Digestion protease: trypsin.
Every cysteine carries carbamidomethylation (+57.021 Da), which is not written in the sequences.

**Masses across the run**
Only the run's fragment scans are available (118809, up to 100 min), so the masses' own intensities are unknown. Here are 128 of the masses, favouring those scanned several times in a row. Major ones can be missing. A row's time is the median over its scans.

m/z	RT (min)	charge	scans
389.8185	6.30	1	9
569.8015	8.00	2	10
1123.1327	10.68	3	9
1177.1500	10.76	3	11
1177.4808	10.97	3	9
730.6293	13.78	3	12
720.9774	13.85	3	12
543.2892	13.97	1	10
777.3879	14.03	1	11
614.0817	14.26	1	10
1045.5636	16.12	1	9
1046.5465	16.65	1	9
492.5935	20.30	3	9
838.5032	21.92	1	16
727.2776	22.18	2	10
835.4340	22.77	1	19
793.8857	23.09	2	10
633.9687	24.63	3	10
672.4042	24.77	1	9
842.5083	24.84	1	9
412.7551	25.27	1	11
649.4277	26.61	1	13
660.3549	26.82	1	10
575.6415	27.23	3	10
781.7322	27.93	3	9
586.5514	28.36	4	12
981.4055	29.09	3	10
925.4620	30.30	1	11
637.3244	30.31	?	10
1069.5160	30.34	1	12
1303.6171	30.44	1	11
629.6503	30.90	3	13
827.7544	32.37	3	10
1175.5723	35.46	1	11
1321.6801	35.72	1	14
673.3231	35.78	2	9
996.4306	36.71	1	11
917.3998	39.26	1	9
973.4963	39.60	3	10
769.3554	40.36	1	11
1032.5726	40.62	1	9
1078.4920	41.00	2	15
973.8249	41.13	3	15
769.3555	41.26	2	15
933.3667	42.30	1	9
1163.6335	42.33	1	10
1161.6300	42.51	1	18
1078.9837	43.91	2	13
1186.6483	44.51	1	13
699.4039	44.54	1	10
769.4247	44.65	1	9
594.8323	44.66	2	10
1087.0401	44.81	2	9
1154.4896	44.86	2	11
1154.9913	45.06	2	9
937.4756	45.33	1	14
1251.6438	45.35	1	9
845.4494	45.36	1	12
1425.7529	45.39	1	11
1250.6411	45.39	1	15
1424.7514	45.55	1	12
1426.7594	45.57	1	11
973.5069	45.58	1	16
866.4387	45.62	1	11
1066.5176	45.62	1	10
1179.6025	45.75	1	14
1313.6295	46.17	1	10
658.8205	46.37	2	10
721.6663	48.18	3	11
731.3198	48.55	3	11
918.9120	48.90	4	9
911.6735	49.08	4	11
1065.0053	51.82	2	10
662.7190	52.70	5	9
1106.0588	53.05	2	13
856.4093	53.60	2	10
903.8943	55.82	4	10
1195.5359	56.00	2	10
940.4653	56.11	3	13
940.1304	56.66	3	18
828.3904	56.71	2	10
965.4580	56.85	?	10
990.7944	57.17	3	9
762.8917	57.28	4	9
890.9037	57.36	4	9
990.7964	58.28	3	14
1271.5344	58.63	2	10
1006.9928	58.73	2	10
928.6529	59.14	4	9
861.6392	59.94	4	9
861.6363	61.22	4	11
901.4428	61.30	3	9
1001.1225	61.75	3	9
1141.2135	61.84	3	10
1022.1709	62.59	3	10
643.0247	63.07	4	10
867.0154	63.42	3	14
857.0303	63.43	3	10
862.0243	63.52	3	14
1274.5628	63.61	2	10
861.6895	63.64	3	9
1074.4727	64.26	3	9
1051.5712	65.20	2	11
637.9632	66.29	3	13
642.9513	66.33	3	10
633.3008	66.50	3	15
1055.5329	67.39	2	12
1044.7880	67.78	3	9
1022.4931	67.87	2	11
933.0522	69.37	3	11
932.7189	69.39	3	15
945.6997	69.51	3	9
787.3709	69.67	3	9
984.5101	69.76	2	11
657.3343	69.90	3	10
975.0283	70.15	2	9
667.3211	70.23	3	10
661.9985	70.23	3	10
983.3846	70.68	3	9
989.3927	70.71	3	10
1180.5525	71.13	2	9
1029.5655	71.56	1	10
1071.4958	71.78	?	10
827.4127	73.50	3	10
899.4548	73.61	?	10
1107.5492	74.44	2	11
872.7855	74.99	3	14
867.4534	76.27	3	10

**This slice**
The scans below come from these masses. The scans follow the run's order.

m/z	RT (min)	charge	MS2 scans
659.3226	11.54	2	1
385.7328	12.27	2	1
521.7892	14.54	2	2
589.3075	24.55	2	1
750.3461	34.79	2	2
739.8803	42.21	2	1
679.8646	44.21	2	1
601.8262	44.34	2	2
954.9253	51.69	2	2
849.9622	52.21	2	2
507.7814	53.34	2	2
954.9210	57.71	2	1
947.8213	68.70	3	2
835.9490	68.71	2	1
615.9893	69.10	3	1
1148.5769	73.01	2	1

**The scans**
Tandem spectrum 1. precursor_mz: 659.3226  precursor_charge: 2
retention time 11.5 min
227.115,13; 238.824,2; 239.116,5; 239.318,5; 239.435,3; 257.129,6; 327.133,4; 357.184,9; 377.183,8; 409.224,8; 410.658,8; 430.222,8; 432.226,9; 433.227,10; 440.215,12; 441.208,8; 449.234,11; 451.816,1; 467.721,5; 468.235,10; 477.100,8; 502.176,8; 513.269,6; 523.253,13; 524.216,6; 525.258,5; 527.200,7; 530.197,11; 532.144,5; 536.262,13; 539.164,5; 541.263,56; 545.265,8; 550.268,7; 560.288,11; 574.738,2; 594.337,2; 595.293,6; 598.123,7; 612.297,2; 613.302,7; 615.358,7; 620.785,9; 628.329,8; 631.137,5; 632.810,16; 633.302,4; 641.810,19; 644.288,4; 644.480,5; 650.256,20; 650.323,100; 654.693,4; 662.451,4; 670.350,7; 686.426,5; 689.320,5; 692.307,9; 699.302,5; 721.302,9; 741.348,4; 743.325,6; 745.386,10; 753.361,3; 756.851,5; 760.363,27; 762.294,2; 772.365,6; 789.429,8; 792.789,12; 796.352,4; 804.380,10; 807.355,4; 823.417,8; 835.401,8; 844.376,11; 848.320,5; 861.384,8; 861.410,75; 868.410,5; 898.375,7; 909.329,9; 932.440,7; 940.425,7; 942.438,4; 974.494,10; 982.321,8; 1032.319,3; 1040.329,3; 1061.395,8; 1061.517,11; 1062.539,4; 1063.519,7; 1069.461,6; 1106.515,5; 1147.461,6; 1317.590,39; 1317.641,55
Identified fragments:
432.226 → y4
560.288 → y5
689.320 → y6
760.363 → y7
861.410 → y8
974.494 → y9
1061.517 → y10
595.293 → y11^2
257.129 → b2
743.325 → y7-NH3
844.376 → y8-NH3
239.116 → b2-H2O
327.133 → b3-NH3
440.215 → b4-NH3
541.263 → b5-NH3
612.297 → b6-NH3
741.348 → b7-NH3
868.410 → b8-H2O
940.425 → b9-NH3
650.323 → precursor-H2O^2
1317.641 → precursor
Putative IDs: {"QQSLTAEQAADR": "secure"}

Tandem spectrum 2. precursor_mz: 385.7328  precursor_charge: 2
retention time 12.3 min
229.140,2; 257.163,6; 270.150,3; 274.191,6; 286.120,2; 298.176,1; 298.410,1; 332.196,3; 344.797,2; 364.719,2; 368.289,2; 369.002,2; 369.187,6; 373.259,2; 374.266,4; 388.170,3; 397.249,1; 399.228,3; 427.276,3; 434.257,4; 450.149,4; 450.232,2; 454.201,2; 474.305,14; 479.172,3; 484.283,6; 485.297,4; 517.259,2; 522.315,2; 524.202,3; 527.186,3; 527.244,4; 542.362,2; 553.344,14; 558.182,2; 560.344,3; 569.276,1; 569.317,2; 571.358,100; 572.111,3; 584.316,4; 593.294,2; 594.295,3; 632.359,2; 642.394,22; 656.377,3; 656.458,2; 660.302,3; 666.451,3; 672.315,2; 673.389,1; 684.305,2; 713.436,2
Identified fragments:
274.191 → y2
373.259 → y3
474.305 → y4
571.358 → y5
642.394 → y6
713.436 → y7
257.163 → y2-NH3
229.140 → y4-NH3^2
553.344 → y5-H2O
298.176 → internal PTV
397.249 → internal PTVV
Putative IDs: {"GAAPTVVR": "secure"}

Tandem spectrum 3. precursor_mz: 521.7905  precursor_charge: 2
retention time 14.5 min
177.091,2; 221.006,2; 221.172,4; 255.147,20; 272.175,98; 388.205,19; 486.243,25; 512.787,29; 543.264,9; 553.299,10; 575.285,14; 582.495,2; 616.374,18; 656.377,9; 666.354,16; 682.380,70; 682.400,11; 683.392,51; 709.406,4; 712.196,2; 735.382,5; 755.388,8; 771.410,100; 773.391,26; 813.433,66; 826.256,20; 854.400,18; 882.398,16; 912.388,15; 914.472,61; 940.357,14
Identified fragments:
272.175 → y2
682.380 → y6
813.433 → y7
914.472 → y8
656.377 → b6
771.410 → b7
255.147 → y2-NH3
512.787 → precursor-H2O^2
Putative IDs: {"KTMPVVDPR": "secure"}

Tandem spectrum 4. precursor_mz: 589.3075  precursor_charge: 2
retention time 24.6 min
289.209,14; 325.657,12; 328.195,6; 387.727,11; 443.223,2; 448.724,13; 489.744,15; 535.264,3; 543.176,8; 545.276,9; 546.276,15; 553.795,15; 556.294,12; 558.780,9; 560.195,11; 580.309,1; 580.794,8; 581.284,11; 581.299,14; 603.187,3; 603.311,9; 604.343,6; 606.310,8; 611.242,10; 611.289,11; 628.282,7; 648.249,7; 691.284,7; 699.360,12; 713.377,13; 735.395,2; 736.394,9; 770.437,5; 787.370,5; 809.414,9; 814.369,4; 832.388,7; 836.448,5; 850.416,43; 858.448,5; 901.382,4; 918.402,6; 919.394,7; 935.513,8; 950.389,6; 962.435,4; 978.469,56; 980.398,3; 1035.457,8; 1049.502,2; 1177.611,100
Identified fragments:
604.343 → y5
735.395 → y6
850.416 → y7
978.469 → y8
489.744 → y8^2
553.795 → y9^2
328.195 → b3
443.223 → b4
918.402 → b8
545.276 → y9-NH3^2
628.282 → b6-NH3
901.382 → b8-NH3
580.309 → precursor-H2O^2
580.794 → precursor-NH3^2
Putative IDs: {"AKQDMACLLK": "secure"}

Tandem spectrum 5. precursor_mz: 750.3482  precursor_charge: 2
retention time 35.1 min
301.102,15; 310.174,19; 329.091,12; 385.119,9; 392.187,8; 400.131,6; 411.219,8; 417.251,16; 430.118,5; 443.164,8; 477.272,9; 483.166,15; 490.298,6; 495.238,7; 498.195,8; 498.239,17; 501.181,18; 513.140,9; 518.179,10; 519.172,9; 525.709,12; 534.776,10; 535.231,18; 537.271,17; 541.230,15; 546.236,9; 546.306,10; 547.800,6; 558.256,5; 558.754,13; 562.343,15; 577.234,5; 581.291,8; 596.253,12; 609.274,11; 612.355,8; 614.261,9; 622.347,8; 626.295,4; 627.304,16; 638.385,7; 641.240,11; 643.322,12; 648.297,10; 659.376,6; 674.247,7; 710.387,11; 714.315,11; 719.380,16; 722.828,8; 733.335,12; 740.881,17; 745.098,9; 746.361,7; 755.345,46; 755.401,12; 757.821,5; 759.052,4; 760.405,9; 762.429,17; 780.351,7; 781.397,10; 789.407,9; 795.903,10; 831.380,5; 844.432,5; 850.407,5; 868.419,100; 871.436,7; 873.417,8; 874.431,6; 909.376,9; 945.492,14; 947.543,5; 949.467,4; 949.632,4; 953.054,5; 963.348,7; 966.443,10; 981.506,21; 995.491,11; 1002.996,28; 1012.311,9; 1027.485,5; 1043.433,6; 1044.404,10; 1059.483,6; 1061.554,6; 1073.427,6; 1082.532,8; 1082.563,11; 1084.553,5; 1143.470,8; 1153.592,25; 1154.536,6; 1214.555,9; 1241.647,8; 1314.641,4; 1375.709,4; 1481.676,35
Identified fragments:
310.174 → y2
498.239 → y4
626.295 → y5
755.345 → y6
868.419 → y7
981.506 → y8
1082.563 → y9
1153.592 → y10
1059.483 → b10
609.274 → y5-NH3
850.407 → y7-H2O
648.297 → y11-H2O^2
329.091 → b3-H2O
400.131 → b4-H2O
501.181 → b5-H2O
614.261 → b6-H2O
Putative IDs: {"EGCATIIEQGMYK": "secure"}

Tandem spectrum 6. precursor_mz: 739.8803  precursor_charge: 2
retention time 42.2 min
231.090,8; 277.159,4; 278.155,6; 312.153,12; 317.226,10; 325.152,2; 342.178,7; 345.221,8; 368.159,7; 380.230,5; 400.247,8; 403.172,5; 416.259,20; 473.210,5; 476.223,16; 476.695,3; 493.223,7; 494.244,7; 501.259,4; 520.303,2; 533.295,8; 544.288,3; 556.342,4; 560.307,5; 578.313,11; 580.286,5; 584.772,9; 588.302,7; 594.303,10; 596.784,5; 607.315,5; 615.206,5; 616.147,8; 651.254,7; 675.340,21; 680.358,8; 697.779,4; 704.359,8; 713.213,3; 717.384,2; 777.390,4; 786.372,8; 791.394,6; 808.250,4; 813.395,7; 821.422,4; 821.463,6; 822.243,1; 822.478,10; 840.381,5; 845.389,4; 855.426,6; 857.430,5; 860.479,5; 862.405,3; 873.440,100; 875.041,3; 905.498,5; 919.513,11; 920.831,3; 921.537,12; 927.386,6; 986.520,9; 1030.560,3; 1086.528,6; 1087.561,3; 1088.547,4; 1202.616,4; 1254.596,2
Identified fragments:
345.221 → y3
416.259 → y4
588.302 → y6
675.340 → y7
873.440 → y9
986.520 → y10
1087.561 → y11
544.288 → y11^2
1202.616 → y12
277.159 → b2
493.223 → b4
855.426 → y9-H2O
Putative IDs: {"YLDTLPTSGN[Deamidated]ALGR": "secure"}

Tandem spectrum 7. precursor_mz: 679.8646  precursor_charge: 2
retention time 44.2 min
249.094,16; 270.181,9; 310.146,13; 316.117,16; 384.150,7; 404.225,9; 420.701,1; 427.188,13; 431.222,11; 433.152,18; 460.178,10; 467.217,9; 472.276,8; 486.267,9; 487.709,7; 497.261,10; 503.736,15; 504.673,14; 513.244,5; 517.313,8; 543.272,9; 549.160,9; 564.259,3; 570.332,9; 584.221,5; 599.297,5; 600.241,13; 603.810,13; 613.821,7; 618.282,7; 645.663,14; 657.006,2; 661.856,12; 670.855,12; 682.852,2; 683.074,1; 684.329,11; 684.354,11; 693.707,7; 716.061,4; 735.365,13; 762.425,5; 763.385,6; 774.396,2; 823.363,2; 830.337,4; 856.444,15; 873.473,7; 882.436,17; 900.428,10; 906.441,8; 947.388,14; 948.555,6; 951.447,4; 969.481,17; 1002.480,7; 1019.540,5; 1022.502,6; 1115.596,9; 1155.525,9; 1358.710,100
Identified fragments: nothing assigned
Putative IDs: not identified

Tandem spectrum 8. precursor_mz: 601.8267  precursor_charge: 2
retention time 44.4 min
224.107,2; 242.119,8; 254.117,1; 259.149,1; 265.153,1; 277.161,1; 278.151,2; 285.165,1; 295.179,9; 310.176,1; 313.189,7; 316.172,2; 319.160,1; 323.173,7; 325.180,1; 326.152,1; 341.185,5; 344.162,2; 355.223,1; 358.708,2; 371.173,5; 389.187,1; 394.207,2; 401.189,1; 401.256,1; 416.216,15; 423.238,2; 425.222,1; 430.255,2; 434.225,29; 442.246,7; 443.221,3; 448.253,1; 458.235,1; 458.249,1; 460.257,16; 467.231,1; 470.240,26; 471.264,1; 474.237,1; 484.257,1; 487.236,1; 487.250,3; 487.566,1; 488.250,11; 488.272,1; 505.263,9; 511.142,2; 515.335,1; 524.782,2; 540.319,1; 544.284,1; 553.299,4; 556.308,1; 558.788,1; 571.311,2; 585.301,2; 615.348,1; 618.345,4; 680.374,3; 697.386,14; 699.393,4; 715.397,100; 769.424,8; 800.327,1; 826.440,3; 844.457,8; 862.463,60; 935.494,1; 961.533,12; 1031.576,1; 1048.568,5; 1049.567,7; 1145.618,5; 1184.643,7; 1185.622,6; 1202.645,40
Identified fragments:
434.225 → y4
505.263 → y5
618.345 → y6
715.397 → y7
862.463 → y8
961.533 → y9
1048.568 → y10
524.782 → y10^2
1145.618 → y11
341.185 → b4
488.250 → b5
585.301 → b6
769.424 → b8
416.216 → y4-H2O
487.250 → y5-H2O
697.386 → y7-H2O
844.457 → y8-H2O
323.173 → b4-H2O
470.240 → b5-H2O
680.374 → b7-H2O
313.189 → a4
460.257 → a5
1202.645 → precursor
Putative IDs: {"GPSVFPLAP[Oxidation]SSK": "uncertain"}

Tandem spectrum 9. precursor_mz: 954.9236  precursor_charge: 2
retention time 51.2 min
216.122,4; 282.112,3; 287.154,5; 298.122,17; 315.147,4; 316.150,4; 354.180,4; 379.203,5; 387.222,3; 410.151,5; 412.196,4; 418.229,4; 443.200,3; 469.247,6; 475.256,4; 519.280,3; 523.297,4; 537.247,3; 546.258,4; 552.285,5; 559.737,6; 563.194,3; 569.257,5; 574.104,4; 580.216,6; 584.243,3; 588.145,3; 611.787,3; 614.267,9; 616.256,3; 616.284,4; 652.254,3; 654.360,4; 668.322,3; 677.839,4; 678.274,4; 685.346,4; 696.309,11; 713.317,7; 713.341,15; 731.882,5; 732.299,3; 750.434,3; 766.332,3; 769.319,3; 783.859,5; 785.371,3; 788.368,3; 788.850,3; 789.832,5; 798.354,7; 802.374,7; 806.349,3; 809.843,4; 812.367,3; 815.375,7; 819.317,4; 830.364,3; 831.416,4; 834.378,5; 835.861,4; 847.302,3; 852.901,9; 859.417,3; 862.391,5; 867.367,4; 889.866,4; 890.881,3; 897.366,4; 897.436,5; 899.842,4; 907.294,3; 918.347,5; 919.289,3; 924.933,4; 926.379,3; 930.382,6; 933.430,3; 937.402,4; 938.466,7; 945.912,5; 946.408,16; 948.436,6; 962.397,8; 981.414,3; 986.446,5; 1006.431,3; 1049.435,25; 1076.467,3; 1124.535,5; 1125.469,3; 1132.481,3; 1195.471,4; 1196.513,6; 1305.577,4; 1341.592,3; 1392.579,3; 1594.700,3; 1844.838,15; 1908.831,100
Identified fragments:
616.256 → y5
1125.469 → y10
812.367 → y15^2
616.284 → b6
713.317 → b7
1196.513 → b12
696.309 → b7-NH3
945.912 → precursor-H2O^2
946.408 → precursor-NH3^2
1908.831 → precursor
Putative IDs: {"MPGTQTPAPAEDPHSGCR": "probable"}

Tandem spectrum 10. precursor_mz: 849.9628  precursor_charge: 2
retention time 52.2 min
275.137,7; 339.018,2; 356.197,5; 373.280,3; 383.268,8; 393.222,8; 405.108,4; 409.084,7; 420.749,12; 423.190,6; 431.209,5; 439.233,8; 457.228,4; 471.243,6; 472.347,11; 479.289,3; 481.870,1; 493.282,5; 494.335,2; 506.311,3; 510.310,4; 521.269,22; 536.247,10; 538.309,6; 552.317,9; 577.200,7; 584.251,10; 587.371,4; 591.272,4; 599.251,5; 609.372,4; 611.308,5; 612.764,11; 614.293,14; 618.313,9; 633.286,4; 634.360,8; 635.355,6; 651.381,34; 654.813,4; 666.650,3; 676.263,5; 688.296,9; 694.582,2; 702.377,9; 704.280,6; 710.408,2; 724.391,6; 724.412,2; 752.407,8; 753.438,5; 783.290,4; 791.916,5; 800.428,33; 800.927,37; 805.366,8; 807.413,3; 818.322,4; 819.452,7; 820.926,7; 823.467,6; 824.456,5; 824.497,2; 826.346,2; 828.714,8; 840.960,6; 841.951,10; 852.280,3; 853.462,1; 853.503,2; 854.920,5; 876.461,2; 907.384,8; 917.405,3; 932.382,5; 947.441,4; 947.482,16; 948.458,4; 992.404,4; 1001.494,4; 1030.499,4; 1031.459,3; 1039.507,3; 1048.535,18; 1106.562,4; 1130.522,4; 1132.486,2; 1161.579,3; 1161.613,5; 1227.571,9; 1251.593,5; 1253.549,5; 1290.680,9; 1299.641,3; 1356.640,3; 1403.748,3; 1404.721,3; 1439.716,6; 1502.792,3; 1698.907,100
Identified fragments:
373.280 → y3
472.347 → y4
587.371 → y5
876.461 → y7
947.482 → y8
1048.535 → y9
1161.613 → y10
702.377 → y12^2
1502.792 → y13
800.428 → y14^2
538.309 → b5
651.381 → b6
823.467 → b8
1227.571 → b11
1439.716 → b13
791.916 → y14-NH3^2
521.269 → b5-NH3
634.360 → b6-NH3
840.960 → precursor-H2O^2
1698.907 → precursor
405.108 → internal CED
439.233 → internal PVNQ
457.228 → internal EDVI
552.317 → internal PVNQI
800.927 → y14^2 13C
Putative IDs: {"VPVNQITACEDVILK": "secure"}

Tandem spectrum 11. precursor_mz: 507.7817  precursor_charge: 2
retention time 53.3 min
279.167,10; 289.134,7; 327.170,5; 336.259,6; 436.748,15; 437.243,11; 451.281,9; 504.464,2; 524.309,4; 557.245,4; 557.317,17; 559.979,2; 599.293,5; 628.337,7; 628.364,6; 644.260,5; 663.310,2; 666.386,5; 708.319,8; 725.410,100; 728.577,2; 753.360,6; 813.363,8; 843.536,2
Identified fragments:
279.167 → y4^2
628.364 → y5
436.748 → y7^2
Putative IDs: {"AAFPAPWVR": "secure"}

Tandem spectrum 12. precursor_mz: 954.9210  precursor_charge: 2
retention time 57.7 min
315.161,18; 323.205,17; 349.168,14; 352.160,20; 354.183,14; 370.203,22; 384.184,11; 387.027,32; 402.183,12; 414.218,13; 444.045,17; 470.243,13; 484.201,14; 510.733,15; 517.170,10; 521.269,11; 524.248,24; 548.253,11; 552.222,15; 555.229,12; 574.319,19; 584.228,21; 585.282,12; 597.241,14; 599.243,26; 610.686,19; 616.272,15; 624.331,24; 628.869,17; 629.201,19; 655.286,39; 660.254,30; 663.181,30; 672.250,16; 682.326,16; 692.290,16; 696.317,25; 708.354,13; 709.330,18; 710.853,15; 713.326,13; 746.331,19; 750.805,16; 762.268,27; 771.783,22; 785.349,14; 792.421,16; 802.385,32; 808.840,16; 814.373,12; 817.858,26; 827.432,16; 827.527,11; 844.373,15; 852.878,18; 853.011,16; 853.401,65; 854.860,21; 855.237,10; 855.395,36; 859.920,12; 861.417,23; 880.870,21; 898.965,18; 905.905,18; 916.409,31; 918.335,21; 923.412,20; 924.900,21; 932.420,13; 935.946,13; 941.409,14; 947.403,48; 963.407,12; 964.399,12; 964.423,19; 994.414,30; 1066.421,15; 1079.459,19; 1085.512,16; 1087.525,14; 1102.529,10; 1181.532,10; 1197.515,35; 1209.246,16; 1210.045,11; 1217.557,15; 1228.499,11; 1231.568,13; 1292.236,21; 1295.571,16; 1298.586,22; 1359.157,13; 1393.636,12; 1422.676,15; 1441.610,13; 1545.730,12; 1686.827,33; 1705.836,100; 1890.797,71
Identified fragments:
616.272 → b6
713.326 → b7
880.870 → y17-NH3^2
599.243 → b6-NH3
Putative IDs: {"MPGTQTPAPAEDPHSGCR": "uncertain"}

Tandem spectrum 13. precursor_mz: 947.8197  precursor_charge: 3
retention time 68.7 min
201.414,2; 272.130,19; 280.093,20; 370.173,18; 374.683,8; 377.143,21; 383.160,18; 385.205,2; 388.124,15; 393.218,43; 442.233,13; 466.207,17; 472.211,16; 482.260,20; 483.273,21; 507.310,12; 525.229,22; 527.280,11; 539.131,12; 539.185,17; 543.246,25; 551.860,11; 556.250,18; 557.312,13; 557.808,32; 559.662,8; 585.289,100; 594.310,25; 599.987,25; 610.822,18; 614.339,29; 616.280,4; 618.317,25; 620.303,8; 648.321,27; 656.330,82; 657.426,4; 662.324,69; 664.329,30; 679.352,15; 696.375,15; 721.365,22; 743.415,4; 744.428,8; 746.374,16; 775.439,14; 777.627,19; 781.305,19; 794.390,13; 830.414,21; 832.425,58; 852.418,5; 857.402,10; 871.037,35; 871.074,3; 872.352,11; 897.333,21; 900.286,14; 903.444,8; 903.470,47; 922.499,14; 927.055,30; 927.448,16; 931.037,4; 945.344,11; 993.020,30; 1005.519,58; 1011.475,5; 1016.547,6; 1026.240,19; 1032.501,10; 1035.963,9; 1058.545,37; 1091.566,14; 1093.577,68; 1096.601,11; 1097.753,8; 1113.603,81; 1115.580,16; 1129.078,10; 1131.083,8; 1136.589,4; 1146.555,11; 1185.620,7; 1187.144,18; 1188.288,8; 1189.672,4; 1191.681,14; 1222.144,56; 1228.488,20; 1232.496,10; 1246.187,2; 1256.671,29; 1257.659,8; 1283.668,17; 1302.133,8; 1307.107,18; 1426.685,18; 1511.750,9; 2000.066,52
Identified fragments:
662.324 → y5
832.425 → y7
903.470 → y8
1016.547 → y9
1113.603 → y10
557.312 → y10^2
2000.066 → y18
1093.577 → y20^2
1129.078 → y21^2
1185.620 → y22^2
1256.671 → y24^2
472.211 → b5
585.289 → b6
656.330 → b7
1005.519 → b20^2
272.130 → y2-NH3
383.160 → b4-H2O
Putative IDs: {"EAEAALAADPAANKEYLPIAGLPEFNR": "probable"}

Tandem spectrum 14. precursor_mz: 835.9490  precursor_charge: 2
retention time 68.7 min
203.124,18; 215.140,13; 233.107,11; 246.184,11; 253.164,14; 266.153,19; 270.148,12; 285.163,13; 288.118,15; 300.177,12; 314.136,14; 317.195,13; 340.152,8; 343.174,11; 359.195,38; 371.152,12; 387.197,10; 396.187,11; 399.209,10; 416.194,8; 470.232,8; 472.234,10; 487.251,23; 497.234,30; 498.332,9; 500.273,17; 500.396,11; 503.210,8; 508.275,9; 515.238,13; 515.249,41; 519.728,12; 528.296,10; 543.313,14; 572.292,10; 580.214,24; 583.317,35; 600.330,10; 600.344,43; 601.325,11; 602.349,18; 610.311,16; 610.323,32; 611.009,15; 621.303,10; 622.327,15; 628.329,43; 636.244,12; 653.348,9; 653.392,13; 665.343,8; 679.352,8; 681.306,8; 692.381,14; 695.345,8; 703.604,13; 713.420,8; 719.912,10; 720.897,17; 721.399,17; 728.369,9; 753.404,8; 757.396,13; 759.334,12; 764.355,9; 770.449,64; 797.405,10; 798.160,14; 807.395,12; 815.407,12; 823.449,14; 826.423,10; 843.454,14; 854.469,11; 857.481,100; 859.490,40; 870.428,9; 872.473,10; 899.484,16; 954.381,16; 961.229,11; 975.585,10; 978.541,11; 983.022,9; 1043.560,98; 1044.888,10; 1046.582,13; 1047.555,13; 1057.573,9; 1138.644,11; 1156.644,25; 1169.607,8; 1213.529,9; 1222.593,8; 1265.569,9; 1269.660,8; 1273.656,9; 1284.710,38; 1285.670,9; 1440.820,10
Identified fragments:
600.344 → y6
713.420 → y7
770.449 → y8
857.481 → y9
1043.560 → y10
1156.644 → y11
1284.710 → y13
692.381 → y14^2
720.897 → y15^2
288.118 → b3
515.249 → b6
628.329 → b7
583.317 → y6-NH3
1138.644 → y11-H2O
497.234 → b6-H2O
610.323 → b7-H2O
487.251 → a6
600.330 → a7
721.399 → y15^2 13C
Putative IDs: {"TEGVGALWSGLGPSLAR": "secure"}

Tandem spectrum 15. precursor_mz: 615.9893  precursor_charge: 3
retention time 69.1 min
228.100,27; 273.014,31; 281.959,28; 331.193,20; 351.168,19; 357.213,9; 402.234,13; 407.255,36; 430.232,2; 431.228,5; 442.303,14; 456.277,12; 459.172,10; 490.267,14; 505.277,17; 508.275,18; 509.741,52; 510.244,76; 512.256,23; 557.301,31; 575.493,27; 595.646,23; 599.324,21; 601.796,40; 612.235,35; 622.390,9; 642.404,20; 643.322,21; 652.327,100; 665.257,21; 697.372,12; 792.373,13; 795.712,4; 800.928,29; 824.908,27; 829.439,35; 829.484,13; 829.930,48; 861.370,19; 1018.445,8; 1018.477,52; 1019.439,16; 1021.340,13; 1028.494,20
Identified fragments:
792.373 → y6
1018.477 → y8
509.741 → y8^2
601.796 → y10^2
652.327 → y11^2
800.928 → y14^2
829.439 → y15^2
430.232 → b5
643.322 → y11-H2O^2
228.100 → b3-H2O
402.234 → a5
357.213 → internal AITA
Putative IDs: {"STGLAITALPEDFAFHR": "probable"}

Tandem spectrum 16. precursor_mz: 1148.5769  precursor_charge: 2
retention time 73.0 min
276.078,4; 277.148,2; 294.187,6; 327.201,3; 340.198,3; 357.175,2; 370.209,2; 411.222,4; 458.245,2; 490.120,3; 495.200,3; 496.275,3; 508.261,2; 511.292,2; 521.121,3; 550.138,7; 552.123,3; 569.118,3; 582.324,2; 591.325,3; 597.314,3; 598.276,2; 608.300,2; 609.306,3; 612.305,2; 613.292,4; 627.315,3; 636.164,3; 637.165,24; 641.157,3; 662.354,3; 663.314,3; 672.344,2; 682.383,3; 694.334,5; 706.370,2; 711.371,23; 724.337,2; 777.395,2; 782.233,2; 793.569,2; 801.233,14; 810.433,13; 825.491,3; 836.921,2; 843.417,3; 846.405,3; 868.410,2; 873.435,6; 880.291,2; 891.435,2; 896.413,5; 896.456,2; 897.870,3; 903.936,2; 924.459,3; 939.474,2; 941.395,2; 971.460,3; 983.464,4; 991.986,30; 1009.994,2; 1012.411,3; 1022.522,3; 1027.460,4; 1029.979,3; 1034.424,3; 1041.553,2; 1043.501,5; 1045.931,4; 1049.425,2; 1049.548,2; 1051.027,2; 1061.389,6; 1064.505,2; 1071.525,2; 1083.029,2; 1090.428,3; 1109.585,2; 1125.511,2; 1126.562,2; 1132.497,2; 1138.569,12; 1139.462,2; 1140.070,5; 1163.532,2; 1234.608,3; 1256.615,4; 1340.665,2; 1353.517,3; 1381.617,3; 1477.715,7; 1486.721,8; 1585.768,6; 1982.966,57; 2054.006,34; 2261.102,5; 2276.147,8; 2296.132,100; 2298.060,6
Identified fragments:
1043.501 → y8
1256.615 → y10
1585.768 → y13
1982.966 → y17
991.986 → y17^2
2054.006 → y18
411.222 → b4
612.305 → b6
711.371 → b7
810.433 → b8
939.474 → b9
896.456 → y7-H2O
891.435 → y15-NH3^2
983.464 → y17-NH3^2
1083.029 → y19-H2O^2
694.334 → b7-NH3
1022.522 → b10-H2O
2296.132 → precursor
Putative IDs: {"IEAPSNVVETNVEELTNFYK": "secure"}

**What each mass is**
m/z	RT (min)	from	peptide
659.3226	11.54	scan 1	QQSLTAEQAADR
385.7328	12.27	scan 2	GAAPTVVR
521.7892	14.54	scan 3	KTMPVVDPR
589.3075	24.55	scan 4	AKQDMACLLK
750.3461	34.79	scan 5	EGCATIIEQGMYK
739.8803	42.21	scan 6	YLDTLPTSGN[Deamidated]ALGR
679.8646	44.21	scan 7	not assigned
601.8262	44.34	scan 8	GPSVFPLAP[Oxidation]SSK (uncertain)
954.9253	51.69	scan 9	MPGTQTPAPAEDPHSGCR
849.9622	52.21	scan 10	VPVNQITACEDVILK
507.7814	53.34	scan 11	AAFPAPWVR
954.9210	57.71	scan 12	MPGTQTPAPAEDPHSGCR (uncertain)
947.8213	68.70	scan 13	EAEAALAADPAANKEYLPIAGLPEFNR
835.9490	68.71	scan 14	TEGVGALWSGLGPSLAR
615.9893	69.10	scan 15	STGLAITALPEDFAFHR
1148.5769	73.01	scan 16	IEAPSNVVETNVEELTNFYK